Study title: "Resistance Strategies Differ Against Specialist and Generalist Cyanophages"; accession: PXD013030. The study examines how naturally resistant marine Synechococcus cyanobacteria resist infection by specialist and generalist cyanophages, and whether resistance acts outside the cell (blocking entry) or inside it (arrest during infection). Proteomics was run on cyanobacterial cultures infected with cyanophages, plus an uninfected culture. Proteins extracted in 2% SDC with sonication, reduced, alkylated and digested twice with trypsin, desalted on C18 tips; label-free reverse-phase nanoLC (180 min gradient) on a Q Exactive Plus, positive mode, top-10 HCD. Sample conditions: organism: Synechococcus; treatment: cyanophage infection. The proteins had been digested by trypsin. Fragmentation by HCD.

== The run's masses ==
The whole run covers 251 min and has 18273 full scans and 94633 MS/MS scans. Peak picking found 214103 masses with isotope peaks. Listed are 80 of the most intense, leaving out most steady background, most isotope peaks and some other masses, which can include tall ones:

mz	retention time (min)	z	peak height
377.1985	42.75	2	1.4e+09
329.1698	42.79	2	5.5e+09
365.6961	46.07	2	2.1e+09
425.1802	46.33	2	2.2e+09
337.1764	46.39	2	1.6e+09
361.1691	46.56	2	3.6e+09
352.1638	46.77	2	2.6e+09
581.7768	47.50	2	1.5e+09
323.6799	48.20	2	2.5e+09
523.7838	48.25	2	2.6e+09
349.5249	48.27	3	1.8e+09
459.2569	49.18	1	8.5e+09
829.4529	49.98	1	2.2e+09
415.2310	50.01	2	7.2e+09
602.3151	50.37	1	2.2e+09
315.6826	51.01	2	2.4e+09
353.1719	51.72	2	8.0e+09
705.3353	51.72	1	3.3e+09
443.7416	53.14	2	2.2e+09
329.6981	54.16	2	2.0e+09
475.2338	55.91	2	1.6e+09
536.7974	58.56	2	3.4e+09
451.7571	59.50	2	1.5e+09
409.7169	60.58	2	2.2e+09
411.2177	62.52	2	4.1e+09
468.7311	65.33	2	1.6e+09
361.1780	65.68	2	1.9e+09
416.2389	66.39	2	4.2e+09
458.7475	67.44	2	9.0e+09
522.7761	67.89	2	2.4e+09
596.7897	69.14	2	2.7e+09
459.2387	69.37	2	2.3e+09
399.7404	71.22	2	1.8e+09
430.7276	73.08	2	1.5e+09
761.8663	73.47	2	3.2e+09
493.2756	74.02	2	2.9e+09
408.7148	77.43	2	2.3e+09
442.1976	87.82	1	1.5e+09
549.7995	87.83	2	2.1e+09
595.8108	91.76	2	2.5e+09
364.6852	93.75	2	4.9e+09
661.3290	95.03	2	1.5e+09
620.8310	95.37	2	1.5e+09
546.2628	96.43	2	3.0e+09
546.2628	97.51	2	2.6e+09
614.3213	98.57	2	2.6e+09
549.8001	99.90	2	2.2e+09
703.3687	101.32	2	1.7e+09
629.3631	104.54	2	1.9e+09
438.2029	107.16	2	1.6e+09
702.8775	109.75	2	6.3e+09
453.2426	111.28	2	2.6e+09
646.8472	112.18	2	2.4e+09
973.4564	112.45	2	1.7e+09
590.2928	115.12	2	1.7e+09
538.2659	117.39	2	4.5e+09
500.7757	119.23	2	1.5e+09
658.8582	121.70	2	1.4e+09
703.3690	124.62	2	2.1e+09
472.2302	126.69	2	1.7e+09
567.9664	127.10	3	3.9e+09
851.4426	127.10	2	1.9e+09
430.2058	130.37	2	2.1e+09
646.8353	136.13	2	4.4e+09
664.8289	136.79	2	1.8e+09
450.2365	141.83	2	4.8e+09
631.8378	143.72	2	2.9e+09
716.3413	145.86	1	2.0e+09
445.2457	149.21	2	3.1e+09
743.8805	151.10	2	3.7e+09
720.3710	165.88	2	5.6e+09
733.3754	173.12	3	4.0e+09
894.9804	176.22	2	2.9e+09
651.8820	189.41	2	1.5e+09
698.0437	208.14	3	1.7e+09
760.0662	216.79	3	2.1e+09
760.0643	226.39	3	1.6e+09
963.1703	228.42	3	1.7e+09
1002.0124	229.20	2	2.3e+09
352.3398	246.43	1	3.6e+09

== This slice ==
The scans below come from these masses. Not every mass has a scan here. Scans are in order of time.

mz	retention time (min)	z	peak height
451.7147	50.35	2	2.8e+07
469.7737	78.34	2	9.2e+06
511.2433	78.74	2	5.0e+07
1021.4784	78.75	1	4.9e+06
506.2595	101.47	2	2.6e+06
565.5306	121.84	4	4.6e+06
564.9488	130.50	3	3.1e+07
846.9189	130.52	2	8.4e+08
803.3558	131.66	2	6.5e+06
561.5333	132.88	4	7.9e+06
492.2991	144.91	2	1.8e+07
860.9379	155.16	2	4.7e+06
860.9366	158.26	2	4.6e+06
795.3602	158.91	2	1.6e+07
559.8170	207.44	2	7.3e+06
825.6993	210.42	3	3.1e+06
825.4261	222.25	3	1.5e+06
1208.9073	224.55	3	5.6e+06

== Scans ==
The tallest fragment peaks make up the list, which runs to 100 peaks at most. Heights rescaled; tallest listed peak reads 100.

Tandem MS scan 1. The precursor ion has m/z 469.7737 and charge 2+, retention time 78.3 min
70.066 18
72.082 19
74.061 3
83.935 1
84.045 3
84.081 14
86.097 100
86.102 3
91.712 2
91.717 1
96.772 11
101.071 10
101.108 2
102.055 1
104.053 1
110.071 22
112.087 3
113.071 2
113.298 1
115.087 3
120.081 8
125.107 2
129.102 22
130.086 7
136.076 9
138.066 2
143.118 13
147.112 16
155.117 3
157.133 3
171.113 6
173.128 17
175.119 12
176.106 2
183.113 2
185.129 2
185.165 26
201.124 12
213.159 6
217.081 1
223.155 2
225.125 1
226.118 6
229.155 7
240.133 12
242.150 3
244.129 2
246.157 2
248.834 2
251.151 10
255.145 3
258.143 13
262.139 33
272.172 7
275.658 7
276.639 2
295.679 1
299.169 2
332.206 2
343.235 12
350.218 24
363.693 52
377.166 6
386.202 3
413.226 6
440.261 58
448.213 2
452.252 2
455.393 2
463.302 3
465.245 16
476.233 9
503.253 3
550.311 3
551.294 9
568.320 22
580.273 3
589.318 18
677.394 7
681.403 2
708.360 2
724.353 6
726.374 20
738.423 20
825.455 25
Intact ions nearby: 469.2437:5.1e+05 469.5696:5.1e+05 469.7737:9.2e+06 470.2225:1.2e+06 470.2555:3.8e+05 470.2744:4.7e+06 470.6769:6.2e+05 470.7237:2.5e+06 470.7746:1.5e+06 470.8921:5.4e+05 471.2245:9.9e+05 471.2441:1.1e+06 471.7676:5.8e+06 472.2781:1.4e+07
Peptide candidates:
- LVHLVDDK, probability 0.90
Peak assignments:
147.112: y1
262.139: y2
377.166: y3
476.233: y4
589.318: y5
726.374: y6
363.693: y6(2+)
413.226: y7(2+)
213.159: b2
350.218: b3
463.302: b4
677.394: b6
129.102: y1-18
130.086: y1-17
244.129: y2-18
708.360: y6-18
332.206: b3-18
185.165: a2
223.155: int(HL-28)
251.151: int(HL)
465.245: int(HLVD)
72.082: immonium V
84.081: immonium K-17
86.097: immonium L/I
101.108: immonium K
110.071: immonium H

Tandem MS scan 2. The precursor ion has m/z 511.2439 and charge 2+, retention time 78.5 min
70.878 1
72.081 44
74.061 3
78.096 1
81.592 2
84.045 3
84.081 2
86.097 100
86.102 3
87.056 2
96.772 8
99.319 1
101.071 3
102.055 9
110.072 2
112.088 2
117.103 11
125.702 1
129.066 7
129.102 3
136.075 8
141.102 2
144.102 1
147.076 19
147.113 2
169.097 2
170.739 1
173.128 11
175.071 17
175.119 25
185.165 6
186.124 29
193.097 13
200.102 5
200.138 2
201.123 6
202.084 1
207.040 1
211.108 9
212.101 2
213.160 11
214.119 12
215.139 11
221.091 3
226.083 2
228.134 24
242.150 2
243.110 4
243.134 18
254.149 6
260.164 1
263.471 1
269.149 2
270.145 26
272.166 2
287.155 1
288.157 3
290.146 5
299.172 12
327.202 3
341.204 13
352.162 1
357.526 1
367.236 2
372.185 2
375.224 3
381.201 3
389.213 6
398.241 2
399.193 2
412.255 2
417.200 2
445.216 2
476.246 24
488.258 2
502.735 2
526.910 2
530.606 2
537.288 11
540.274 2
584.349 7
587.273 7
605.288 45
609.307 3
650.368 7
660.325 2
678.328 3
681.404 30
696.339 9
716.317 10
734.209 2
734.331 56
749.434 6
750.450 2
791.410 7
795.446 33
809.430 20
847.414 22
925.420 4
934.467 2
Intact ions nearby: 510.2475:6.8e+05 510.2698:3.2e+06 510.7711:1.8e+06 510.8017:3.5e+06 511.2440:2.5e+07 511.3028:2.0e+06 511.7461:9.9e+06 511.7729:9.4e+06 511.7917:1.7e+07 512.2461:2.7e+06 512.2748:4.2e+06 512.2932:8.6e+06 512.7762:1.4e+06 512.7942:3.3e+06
Peptide candidates:
- SSLEESVDR, probability 0.99
Peak assignments:
175.119: y1
290.146: y2
389.213: y3
476.246: y4
605.288: y5
734.331: y6
847.414: y7
175.071: b2
288.157: b3
417.200: b4
372.185: y3-17
587.273: y5-18
716.317: y6-18
270.145: b3-18
147.076: a2
502.735: precursor-17(2+)
173.128: int(SL-28)
201.123: int(SL)
215.139: int(LE-28)
243.134: int(LE)
72.081: immonium V
84.045: immonium E-18
86.097: immonium L/I
102.055: immonium E
112.088: immonium R-17

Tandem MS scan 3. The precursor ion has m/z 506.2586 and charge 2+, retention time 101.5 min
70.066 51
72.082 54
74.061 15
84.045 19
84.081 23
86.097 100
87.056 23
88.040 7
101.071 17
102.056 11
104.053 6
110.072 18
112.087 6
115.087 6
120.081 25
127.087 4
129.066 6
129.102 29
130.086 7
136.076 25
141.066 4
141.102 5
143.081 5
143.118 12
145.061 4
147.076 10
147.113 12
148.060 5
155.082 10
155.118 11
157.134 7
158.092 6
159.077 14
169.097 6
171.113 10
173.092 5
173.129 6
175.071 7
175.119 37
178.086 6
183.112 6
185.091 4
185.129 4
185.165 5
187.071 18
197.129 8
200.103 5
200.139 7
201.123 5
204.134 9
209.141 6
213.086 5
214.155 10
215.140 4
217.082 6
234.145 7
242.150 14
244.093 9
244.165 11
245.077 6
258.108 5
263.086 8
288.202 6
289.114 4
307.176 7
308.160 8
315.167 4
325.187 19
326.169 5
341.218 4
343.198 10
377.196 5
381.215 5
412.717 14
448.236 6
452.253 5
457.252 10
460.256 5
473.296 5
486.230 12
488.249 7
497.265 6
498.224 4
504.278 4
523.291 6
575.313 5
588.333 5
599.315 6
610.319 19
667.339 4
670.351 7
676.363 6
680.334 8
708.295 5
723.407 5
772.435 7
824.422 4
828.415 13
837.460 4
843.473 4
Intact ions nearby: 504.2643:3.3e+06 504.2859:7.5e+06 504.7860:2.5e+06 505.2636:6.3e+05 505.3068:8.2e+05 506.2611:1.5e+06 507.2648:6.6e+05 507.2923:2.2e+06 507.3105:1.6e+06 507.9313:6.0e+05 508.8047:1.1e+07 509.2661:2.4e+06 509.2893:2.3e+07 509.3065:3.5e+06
Peptide candidates:
- SSNLSAAFSK, probability 0.98
Peak assignments:
147.113: y1
234.145: y2
381.215: y3
452.253: y4
523.291: y5
610.319: y6
723.407: y7
837.460: y8
175.071: b2
289.114: b3
129.102: y1-18
130.086: y1-17
147.076: a2
315.167: int(SNL)
343.198: int(LSAA)
84.081: immonium K-17
86.097: immonium L/I
87.056: immonium N
120.081: immonium F

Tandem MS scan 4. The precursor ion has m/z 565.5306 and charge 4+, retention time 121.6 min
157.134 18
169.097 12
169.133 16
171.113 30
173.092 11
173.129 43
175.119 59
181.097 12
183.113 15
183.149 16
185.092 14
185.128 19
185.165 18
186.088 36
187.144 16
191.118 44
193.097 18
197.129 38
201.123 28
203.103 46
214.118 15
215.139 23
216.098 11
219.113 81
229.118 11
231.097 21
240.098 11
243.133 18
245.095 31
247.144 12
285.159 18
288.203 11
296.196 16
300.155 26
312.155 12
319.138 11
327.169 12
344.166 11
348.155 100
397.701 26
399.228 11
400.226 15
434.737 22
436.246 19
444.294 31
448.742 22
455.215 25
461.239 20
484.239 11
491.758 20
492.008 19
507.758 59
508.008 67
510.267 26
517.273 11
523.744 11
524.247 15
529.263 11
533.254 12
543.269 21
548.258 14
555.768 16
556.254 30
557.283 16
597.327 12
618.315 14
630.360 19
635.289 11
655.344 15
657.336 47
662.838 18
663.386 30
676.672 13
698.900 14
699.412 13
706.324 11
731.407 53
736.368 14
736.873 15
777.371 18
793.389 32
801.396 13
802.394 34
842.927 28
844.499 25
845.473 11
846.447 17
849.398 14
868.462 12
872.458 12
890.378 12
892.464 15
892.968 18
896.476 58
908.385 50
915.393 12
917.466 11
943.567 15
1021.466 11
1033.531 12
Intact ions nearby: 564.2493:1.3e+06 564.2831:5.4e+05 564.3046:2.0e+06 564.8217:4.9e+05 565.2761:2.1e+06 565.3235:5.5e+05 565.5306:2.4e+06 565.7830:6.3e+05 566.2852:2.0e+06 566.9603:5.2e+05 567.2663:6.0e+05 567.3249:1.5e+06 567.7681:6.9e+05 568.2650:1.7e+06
Peptide candidates:
- TEPM(ox)VVNFGPHHPSMHGVLR as its M+1 isotope, probability 0.90
- TEP(ox)MVVNFGPHHPSMHGVLR as its M+1 isotope, probability 0.10
Peak assignments under the best match:
175.119: y1
288.203: y2
444.294: y4
896.476: y8
448.742: y8(2+)
1033.531: y9
517.273: y9(2+)
662.838: y12(2+)
736.368: y13(2+)
793.389: y14(2+)
529.263: y14(3+)
842.927: y15(2+)
892.464: y16(2+)
676.672: y18(3+)
507.758: y18(4+)
231.097: b2
203.103: a2
300.155: a3
319.138: int(NFG)
344.166: int(PM(ox)V)
508.008: y18(4+) 13C
736.873: y13(2+) 13C
892.968: y16(2+) 13C

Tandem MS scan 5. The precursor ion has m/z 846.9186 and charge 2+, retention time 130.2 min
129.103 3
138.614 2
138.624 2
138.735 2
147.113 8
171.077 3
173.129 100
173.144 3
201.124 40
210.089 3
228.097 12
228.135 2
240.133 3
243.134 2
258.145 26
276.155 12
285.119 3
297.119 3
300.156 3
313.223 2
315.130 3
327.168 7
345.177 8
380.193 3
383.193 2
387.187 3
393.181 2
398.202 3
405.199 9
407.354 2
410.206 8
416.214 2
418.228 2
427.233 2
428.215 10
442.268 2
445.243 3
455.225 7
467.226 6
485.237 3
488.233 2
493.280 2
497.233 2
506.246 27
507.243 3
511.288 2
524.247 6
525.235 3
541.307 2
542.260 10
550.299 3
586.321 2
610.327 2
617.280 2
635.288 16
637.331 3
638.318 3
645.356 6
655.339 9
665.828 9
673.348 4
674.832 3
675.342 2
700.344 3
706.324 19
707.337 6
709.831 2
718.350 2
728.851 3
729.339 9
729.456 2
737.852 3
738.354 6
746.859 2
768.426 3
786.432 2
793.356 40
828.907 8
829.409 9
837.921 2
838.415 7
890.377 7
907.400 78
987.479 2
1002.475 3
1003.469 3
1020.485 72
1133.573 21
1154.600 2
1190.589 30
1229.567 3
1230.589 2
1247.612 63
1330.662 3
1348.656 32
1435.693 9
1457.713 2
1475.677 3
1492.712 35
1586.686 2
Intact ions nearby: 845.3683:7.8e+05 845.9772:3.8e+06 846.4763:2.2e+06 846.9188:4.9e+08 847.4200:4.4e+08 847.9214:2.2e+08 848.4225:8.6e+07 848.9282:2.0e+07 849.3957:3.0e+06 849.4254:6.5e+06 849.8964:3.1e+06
Peptide candidates:
- SIGSTGGLLNSAETEEK, probability 0.99
Peak assignments:
147.113: y1
276.155: y2
405.199: y3
506.246: y4
635.288: y5
706.324: y6
793.356: y7
907.400: y8
1020.485: y9
1133.573: y10
1190.589: y11
1247.612: y12
1348.656: y13
674.832: y13(2+)
1435.693: y14
718.350: y14(2+)
1492.712: y15
746.859: y15(2+)
201.124: b2
258.145: b3
345.177: b4
673.348: b8
786.432: b9
129.103: y1-18
387.187: y3-18
488.233: y4-18
617.280: y5-18
890.377: y8-17
1002.475: y9-18
1230.589: y12-17
665.828: y13-18(2+)
709.831: y14-17(2+)
1475.677: y15-17
737.852: y15-18(2+)
738.354: y15-17(2+)
240.133: b3-18
327.168: b4-18
428.215: b5-18
485.237: b6-18
542.260: b7-18
655.339: b8-18
768.426: b9-18
173.129: a2
645.356: a8
228.135: int(LN)

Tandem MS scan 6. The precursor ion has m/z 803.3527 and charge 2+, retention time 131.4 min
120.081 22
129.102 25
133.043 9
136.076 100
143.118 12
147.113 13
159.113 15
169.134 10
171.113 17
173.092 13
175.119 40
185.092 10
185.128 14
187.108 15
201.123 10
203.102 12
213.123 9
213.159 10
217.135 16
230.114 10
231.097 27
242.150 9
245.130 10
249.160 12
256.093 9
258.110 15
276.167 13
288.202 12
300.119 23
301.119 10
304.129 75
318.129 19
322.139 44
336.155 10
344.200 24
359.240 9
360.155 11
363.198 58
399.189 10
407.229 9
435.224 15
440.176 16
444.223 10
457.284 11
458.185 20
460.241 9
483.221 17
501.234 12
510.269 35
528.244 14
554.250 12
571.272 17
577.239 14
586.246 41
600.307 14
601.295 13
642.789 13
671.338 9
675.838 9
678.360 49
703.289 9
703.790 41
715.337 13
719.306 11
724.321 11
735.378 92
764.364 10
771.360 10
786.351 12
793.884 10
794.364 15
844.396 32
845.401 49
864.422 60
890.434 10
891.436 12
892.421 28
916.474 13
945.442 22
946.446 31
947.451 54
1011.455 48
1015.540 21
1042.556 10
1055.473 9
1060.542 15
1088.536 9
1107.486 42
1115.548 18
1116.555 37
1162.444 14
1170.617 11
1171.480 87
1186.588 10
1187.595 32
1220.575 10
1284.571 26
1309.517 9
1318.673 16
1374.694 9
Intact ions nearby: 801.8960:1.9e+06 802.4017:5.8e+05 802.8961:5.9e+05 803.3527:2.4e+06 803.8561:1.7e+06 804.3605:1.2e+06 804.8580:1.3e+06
Peptide candidates:
- GTYLC(cam)M(ox)EGPAFSTR, probability 0.99
Peak assignments:
175.119: y1
276.167: y2
363.198: y3
510.269: y4
678.360: y6
735.378: y7
864.422: y8
1011.455: y9
1171.480: y10
586.246: y10(2+)
1284.571: y11
642.789: y11(2+)
724.321: y12(2+)
322.139: b3
435.224: b4
1107.486: y10-64
554.250: y10-64(2+)
1220.575: y11-64
304.129: b3-18
577.239: b5-18
407.229: a4
771.360: precursor-64(2+)
336.155: int(FST)
120.081: immonium F
133.043: immonium C(cam)
136.076: immonium Y

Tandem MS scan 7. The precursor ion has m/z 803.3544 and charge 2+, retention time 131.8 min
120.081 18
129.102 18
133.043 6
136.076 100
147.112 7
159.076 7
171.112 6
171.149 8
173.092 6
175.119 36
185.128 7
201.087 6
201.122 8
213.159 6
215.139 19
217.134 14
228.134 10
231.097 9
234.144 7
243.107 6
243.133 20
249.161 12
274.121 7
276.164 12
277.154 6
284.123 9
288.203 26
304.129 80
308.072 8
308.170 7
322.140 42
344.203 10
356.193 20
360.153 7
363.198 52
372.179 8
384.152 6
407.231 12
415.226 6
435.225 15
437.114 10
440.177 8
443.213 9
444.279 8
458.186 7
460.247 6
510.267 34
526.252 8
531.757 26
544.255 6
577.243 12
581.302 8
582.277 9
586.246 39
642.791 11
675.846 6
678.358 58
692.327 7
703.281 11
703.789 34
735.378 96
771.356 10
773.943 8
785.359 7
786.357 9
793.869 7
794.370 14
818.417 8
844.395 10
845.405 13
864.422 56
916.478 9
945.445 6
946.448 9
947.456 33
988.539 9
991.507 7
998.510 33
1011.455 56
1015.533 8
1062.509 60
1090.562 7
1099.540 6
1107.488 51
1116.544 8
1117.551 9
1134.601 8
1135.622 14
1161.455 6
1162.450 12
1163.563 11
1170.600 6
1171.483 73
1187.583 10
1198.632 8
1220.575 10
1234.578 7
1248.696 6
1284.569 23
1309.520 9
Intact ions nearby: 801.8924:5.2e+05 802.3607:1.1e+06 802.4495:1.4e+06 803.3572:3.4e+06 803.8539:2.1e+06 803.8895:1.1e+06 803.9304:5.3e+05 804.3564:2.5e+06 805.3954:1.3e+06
Same precursor as scan 6 and at about the same time. Recurring here: that scan's y6, y7, y8, y9, y10, y10(2+), y11 and y11(2+).
Peptide candidates:
- GTYLC(cam)M(ox)EGPAFSTR, probability 0.99
Peak assignments:
175.119: y1
276.164: y2
363.198: y3
510.267: y4
581.302: y5
678.358: y6
735.378: y7
864.422: y8
1011.455: y9
1171.483: y10
586.246: y10(2+)
1284.569: y11
642.791: y11(2+)
159.076: b2
322.140: b3
435.225: b4
947.456: y9-64
1107.488: y10-64
1220.575: y11-64
304.129: b3-18
577.243: b5-18
407.231: a4
771.356: precursor-64(2+)
249.161: int(YL-28)
274.121: int(LC(cam))
277.154: int(YL)
284.123: int(EGP)
308.072: int(C(cam)M(ox))
437.114: int(C(cam)M(ox)E)
120.081: immonium F
133.043: immonium C(cam)
136.076: immonium Y

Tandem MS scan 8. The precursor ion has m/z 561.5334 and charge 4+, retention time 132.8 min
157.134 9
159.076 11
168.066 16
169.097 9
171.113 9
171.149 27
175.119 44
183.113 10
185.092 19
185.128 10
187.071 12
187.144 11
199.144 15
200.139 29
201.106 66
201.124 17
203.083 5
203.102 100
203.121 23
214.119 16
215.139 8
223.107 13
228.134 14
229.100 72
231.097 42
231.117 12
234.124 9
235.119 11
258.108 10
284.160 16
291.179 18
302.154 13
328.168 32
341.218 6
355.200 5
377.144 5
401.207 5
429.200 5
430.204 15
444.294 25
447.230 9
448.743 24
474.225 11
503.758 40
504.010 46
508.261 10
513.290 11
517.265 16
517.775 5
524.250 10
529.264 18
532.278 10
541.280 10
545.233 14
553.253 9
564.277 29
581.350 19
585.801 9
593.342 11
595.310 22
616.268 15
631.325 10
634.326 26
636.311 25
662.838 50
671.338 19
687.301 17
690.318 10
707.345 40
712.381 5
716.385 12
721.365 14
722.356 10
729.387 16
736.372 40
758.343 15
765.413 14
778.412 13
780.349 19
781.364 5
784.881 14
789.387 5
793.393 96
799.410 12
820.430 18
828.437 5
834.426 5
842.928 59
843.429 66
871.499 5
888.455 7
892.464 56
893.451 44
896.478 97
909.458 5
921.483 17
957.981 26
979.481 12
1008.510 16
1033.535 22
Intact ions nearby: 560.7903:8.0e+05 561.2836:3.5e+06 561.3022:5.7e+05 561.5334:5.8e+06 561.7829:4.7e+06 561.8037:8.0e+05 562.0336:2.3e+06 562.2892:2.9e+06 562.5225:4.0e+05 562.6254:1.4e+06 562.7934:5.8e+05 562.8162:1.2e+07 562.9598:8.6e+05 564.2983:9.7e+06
Peptide candidates:
- TEPMVVNFGPHHPSMHGVLR as its M+1 isotope, probability 0.99
Peak assignments:
175.119: y1
444.294: y4
581.350: y5
291.179: y5(2+)
896.478: y8
448.743: y8(2+)
1033.535: y9
585.801: y10(2+)
634.326: y11(2+)
662.838: y12(2+)
736.372: y13(2+)
793.393: y14(2+)
529.264: y14(3+)
842.928: y15(2+)
892.464: y16(2+)
595.310: y16(3+)
957.981: y17(2+)
671.338: y18(3+)
503.758: y18(4+)
231.097: b2
508.261: y9-18(2+)
784.881: y14-17(2+)
203.102: a2
171.149: int(VV-28)
185.092: int(PS)
199.144: int(VV)
201.106: int(PM-28)
203.121: int(MV-28)
214.119: int(VN)
229.100: int(PM)
231.117: int(MV)
235.119: int(PH)
328.168: int(PMV)
429.200: int(GPHH)
541.280: int(PMVVN)
687.301: int(PHHPSM)
504.010: y18(4+) 13C
843.429: y15(2+) 13C

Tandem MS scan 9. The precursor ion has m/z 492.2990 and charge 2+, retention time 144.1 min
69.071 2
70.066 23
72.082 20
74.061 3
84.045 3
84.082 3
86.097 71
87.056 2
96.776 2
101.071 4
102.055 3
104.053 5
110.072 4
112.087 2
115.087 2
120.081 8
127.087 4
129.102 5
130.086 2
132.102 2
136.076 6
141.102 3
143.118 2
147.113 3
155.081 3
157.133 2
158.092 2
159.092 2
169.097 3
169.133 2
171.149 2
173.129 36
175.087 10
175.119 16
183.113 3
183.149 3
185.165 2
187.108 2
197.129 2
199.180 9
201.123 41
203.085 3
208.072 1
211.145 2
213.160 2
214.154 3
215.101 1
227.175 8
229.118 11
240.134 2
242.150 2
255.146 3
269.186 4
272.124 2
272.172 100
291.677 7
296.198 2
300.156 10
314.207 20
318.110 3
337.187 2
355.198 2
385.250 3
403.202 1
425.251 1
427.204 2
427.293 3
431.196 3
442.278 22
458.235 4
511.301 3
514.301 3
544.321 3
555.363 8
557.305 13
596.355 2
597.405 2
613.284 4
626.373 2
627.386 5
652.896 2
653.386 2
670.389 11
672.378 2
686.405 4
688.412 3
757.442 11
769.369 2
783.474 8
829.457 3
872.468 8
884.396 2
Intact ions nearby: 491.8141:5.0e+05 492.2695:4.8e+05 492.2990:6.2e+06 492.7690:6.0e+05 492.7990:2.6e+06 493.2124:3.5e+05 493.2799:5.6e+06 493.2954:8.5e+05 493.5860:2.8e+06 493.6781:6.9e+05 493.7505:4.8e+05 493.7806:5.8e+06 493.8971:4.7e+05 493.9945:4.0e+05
Peptide candidates:
- SLLLVADPR, probability 0.99
Peak assignments:
175.119: y1
272.172: y2
458.235: y4
557.305: y5
670.389: y6
783.474: y7
201.123: b2
314.207: b3
427.293: b4
158.092: y1-17
255.146: y2-17
183.113: b2-18
296.198: b3-18
173.129: a2
185.165: int(LV-28)
199.180: int(LL-28)
213.160: int(LV)
227.175: int(LL)
70.066: immonium P
72.082: immonium V
86.097: immonium L/I
112.087: immonium R-17

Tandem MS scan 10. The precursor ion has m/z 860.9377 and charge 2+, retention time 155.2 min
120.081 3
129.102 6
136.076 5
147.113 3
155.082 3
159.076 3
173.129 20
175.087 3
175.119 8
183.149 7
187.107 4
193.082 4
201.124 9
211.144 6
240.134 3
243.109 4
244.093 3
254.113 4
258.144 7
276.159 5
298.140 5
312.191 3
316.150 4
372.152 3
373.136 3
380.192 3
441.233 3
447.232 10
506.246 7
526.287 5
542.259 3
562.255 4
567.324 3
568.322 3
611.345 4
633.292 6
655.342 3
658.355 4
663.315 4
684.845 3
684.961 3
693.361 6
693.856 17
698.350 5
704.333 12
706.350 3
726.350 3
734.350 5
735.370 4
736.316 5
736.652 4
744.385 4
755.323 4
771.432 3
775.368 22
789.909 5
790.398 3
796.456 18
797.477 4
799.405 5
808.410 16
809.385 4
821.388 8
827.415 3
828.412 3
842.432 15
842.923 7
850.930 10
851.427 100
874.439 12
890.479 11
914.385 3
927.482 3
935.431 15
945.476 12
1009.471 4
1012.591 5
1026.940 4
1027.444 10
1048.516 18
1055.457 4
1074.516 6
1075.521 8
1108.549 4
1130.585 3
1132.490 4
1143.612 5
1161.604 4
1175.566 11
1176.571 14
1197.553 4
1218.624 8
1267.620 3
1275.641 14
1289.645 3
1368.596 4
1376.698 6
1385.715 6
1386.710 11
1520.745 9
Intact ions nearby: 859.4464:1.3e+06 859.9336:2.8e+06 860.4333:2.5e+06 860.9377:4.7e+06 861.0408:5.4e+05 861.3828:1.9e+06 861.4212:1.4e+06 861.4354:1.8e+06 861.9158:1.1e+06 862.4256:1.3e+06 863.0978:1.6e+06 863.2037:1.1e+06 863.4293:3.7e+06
Compared with scan 5, the neutral mass is about 28.04 Da heavier. Recurring here: scan 5's b2, b3, y1 and y2. Shifted by that mass: scan 5's y5 to 663.315, y6 to 734.350, y7 to 821.388, y8 to 935.431, y9 to 1048.516.
Peptide candidates:
- SIGSTGGLLNSAE(me)TE(me)EK, probability 0.75
- SIGSTGGLLNSAETE(me)E(me)K, probability 0.05
- SIGSTGGLLNSAE(me)TEE(me)K, probability 0.05
Peak assignments under the best match:
147.113: y1
276.159: y2
663.315: y5
734.350: y6
821.388: y7
935.431: y8
1048.516: y9
1161.604: y10
1218.624: y11
1275.641: y12
1376.698: y13
1520.745: y15
201.124: b2
258.144: b3
129.102: y1-18
808.410: y16-18(2+)
240.134: b3-18
542.259: b7-18
655.342: b8-18
173.129: a2
298.140: int(AE(me)T-18)
316.150: int(AE(me)T)

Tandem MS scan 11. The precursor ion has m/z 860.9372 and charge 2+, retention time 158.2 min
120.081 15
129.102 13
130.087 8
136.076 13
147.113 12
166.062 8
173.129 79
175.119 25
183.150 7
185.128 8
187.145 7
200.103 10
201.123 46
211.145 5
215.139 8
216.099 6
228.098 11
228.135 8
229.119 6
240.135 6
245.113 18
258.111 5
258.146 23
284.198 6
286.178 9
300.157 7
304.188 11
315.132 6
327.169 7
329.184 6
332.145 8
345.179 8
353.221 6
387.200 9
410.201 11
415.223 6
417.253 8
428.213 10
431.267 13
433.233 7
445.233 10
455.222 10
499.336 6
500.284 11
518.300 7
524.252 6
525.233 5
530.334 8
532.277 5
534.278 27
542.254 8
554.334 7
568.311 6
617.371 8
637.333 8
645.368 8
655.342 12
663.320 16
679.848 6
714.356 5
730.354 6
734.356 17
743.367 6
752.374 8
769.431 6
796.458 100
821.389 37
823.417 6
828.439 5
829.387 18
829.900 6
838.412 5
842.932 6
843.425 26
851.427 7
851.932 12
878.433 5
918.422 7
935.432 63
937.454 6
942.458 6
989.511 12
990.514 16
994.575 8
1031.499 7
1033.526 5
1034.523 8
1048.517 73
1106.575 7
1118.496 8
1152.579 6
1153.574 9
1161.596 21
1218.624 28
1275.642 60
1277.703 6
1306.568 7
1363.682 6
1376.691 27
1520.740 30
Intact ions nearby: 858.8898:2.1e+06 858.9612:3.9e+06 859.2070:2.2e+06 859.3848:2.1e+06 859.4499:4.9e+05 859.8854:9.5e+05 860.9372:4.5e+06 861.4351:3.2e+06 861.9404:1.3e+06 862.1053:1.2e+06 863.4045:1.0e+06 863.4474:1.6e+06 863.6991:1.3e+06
Compared with scan 5, the neutral mass is about 28.04 Da heavier. The peaks in common include scan 5's b2, b3, b4 and y1. Shifted by that mass: scan 5's y3 to 433.233, y4 to 534.278, y5 to 663.320, y6 to 734.356, y7 to 821.389.
Peptide candidates:
- SIGSTGGLLNSAETE(me)E(me)K, probability 0.90
Peak assignments:
147.113: y1
433.233: y3
534.278: y4
663.320: y5
734.356: y6
821.389: y7
935.432: y8
1048.517: y9
1161.596: y10
1218.624: y11
1275.642: y12
1376.691: y13
1520.740: y15
201.123: b2
258.146: b3
345.179: b4
129.102: y1-18
130.087: y1-17
415.223: y3-18
1031.499: y9-17
679.848: y13-18(2+)
240.135: b3-18
327.169: b4-18
428.213: b5-18
542.254: b7-18
655.342: b8-18
173.129: a2
851.932: precursor-18(2+)
216.099: int(TGG)
228.135: int(LN)
245.113: int(TE(me))
284.198: int(GLL)
329.184: int(TGGL)

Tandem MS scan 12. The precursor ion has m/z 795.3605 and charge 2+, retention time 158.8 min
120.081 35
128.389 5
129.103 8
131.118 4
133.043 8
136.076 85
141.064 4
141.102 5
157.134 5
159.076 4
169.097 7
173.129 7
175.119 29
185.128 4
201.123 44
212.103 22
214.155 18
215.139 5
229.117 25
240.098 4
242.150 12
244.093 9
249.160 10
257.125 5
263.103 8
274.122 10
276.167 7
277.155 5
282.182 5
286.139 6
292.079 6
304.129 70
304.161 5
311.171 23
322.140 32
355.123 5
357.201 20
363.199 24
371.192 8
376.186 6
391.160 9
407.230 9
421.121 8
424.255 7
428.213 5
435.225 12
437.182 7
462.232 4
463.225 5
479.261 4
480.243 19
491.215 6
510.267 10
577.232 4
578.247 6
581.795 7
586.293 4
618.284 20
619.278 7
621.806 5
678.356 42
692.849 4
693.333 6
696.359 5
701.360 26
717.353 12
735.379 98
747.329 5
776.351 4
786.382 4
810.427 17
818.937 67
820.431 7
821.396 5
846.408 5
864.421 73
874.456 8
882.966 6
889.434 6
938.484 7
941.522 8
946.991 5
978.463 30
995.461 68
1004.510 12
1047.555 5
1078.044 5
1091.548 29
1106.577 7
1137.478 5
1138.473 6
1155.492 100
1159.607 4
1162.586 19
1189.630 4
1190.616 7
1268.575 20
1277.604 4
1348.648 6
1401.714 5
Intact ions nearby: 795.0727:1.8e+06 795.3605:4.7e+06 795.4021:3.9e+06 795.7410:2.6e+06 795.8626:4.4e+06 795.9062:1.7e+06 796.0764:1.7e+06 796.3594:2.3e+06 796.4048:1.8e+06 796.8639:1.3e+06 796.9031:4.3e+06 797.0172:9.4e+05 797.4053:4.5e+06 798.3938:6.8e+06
Relative to scan 6, the neutral mass is about 15.98 Da lighter. Recurring here: that scan's b4, y1, y2, y3, y4, y6, y7 and y8. Shifted by that mass, divided by the ion's charge: scan 6's y9 to 995.461, y10 to 1155.492, y10(2+) to 578.247, y11 to 1268.575.
Peptide candidates:
- GTYLC(cam)MEGPAFSTR, probability 0.99
Peak assignments:
175.119: y1
276.167: y2
363.199: y3
510.267: y4
678.356: y6
735.379: y7
864.421: y8
995.461: y9
1155.492: y10
578.247: y10(2+)
1268.575: y11
159.076: b2
322.140: b3
435.225: b4
846.408: y8-18
1137.478: y10-18
1138.473: y10-17
141.064: b2-18
304.129: b3-18
407.230: a4
141.102: int(PA-28)
169.097: int(PA)
249.160: int(YL-28)
274.122: int(LC(cam))
277.155: int(YL)
292.079: int(C(cam)M)
421.121: int(C(cam)ME)
120.081: immonium F
133.043: immonium C(cam)
136.076: immonium Y

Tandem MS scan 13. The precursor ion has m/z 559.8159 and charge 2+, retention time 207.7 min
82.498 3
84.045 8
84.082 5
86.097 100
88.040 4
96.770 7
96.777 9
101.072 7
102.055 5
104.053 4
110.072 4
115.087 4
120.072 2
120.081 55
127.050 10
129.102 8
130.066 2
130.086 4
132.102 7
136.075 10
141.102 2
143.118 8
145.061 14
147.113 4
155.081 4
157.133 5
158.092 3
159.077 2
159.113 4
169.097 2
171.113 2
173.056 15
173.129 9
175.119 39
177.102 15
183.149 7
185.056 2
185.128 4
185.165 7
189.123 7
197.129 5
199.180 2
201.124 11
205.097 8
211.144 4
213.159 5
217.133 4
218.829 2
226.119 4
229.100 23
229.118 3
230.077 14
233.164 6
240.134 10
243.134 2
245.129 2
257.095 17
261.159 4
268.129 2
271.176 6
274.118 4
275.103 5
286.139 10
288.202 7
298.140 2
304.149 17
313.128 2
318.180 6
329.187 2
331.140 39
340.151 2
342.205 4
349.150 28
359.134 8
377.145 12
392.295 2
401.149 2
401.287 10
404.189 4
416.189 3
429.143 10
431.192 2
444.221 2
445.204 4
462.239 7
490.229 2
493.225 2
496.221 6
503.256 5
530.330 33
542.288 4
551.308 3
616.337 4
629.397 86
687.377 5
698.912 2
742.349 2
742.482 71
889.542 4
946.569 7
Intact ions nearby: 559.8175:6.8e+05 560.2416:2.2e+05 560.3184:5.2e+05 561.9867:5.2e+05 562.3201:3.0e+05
Peptide candidates: unidentified

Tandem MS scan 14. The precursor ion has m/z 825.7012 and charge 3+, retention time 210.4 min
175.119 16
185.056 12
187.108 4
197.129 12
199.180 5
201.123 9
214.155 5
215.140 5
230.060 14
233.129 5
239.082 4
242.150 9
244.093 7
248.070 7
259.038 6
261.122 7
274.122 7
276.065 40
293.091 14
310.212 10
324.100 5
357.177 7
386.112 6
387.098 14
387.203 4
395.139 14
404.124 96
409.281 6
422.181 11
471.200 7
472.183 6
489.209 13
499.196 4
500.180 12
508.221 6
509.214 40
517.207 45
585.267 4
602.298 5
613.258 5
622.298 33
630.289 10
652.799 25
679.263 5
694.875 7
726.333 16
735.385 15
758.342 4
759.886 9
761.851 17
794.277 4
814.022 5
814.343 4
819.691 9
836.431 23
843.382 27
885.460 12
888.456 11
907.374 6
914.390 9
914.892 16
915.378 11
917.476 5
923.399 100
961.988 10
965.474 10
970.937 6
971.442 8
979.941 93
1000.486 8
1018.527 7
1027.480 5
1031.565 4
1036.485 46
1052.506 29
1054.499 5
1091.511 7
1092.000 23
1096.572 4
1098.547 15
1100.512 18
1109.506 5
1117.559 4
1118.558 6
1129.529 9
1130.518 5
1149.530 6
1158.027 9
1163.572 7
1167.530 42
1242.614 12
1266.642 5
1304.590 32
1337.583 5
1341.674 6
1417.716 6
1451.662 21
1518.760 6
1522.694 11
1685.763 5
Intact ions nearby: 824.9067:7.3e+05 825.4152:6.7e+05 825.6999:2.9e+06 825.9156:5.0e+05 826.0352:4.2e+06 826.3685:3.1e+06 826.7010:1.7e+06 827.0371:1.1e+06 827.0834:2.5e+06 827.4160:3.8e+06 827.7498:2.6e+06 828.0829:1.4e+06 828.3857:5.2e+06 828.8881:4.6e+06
Peptide candidates:
- C(cam)DQLIC(cam)YAFHDSETLLSSC(cam)R, probability 0.99
Peak assignments:
175.119: y1
422.181: y3
509.214: y4
622.298: y5
735.385: y6
836.431: y7
965.474: y8
1052.506: y9
1167.530: y10
1304.590: y11
652.799: y11(2+)
1451.662: y12
726.333: y12(2+)
1522.694: y13
761.851: y13(2+)
1685.763: y14
843.382: y14(2+)
923.399: y15(2+)
979.941: y16(2+)
1036.485: y17(2+)
1100.512: y18(2+)
1158.027: y19(2+)
276.065: b2
404.124: b3
517.207: b4
630.289: b5
1149.530: y10-18
914.390: y15-18(2+)
914.892: y15-17(2+)
970.937: y16-18(2+)
1027.480: y17-18(2+)
1091.511: y18-18(2+)
1092.000: y18-17(2+)
386.112: b3-18
387.098: b3-17
499.196: b4-18
500.180: b4-17
248.070: a2
489.209: a4
602.298: a5
819.691: precursor-18(3+)
197.129: int(TL-18)
201.123: int(LS)
214.155: int(QL-28)
215.140: int(TL)
242.150: int(QL)
244.093: int(DQ)
274.122: int(IC(cam))
324.100: int(C(cam)Y)
357.177: int(DQL)
395.139: int(C(cam)YA)
471.200: int(AFHD)
508.221: int(IC(cam)YA)
971.442: y16-18(2+) 13C

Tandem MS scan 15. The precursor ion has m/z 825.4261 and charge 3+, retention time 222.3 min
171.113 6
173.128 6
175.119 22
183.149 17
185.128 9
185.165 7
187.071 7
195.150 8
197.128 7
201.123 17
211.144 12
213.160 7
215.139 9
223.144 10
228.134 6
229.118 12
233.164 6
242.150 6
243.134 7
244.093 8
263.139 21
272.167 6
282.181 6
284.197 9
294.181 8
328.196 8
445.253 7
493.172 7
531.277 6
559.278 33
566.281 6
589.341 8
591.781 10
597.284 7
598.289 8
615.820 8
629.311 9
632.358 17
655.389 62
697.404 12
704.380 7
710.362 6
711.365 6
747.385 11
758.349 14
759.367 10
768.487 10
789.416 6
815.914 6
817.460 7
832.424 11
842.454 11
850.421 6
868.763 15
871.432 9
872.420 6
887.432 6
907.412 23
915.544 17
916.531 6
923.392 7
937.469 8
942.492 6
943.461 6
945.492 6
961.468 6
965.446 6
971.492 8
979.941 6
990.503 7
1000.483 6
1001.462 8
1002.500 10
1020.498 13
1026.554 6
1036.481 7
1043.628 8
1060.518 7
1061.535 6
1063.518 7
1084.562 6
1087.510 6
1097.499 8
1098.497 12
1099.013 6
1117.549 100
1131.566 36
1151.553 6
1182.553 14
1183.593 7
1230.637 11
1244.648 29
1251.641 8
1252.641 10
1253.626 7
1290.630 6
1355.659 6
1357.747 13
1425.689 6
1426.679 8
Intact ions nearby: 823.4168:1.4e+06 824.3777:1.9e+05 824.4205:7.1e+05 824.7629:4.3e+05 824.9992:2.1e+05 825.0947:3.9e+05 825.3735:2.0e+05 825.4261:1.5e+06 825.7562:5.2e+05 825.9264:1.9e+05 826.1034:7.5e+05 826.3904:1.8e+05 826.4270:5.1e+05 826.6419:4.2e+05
Peptide candidates:
- KFEAIDQIDAILPLC(cam)DGVMVAR, probability 0.90
Peak assignments:
175.119: y1
632.358: y6
747.385: y7
907.412: y8
1020.498: y9
1117.549: y10
559.278: y10(2+)
1230.637: y11
615.820: y11(2+)
943.461: y17(2+)
589.341: b5
832.424: b7
945.492: b8
1060.518: b9
1131.566: b10
566.281: b10(2+)
1244.648: b11
1357.747: b12
328.196: y3-17
1002.500: y9-18
1026.554: y19-18(2+)

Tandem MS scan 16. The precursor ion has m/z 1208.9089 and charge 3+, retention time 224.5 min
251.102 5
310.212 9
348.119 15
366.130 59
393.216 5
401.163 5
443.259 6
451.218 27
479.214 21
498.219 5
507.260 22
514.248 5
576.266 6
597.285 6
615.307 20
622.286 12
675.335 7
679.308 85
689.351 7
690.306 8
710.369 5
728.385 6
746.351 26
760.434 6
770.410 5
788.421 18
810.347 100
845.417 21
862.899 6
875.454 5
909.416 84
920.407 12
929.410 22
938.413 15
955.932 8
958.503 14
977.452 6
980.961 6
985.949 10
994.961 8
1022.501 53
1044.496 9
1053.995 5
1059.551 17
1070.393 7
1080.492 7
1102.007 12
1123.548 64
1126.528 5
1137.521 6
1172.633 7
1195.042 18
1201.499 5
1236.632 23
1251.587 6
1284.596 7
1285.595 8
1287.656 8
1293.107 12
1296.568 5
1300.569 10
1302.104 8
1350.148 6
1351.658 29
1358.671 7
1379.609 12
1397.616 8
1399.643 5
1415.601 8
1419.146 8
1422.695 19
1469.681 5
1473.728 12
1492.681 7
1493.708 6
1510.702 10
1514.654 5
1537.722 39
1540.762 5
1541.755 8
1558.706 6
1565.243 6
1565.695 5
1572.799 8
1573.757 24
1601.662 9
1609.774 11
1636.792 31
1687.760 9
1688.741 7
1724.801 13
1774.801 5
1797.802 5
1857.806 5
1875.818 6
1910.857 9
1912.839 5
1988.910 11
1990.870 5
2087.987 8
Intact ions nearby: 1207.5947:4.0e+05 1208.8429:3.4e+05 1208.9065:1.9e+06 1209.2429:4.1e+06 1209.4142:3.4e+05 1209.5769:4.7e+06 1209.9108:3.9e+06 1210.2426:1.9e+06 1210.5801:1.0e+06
Peptide candidates:
- YCDLPLVSTDHAGTDESAIVDSDLTLVMGDNMVK, probability 0.40
Peak assignments:
1422.695: y13
1537.722: y14
1636.792: y15
875.454: y16(2+)
1875.818: b18
938.413: b18(2+)
1988.910: b19
994.961: b19(2+)
2087.987: b20
1044.496: b20(2+)
1102.007: b21(2+)
1857.806: b18-18
929.410: b18-18(2+)
985.949: b19-18(2+)
1558.706: b30-18(2+)

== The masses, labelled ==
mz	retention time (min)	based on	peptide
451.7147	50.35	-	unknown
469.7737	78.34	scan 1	LVHLVDDK
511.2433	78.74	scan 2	SSLEESVDR
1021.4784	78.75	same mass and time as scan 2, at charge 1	SSLEESVDR
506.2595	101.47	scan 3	SSNLSAAFSK
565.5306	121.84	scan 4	TEPM(ox)VVNFGPHHPSMHGVLR as its M+1 isotope (site uncertain)
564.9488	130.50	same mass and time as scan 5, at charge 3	SIGSTGGLLNSAETEEK
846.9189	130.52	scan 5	SIGSTGGLLNSAETEEK
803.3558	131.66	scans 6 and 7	GTYLC(cam)M(ox)EGPAFSTR
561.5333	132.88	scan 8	TEPMVVNFGPHHPSMHGVLR as its M+1 isotope
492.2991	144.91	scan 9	SLLLVADPR
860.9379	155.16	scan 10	SIGSTGGLLNSAE(me)TE(me)EK (site uncertain)
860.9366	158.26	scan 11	SIGSTGGLLNSAETE(me)E(me)K
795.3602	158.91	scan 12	GTYLC(cam)MEGPAFSTR
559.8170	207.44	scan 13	unknown
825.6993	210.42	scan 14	C(cam)DQLIC(cam)YAFHDSETLLSSC(cam)R
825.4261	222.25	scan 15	KFEAIDQIDAILPLC(cam)DGVMVAR
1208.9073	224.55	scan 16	YCDLPLVSTDHAGTDESAIVDSDLTLVMGDNMVK (only a guess)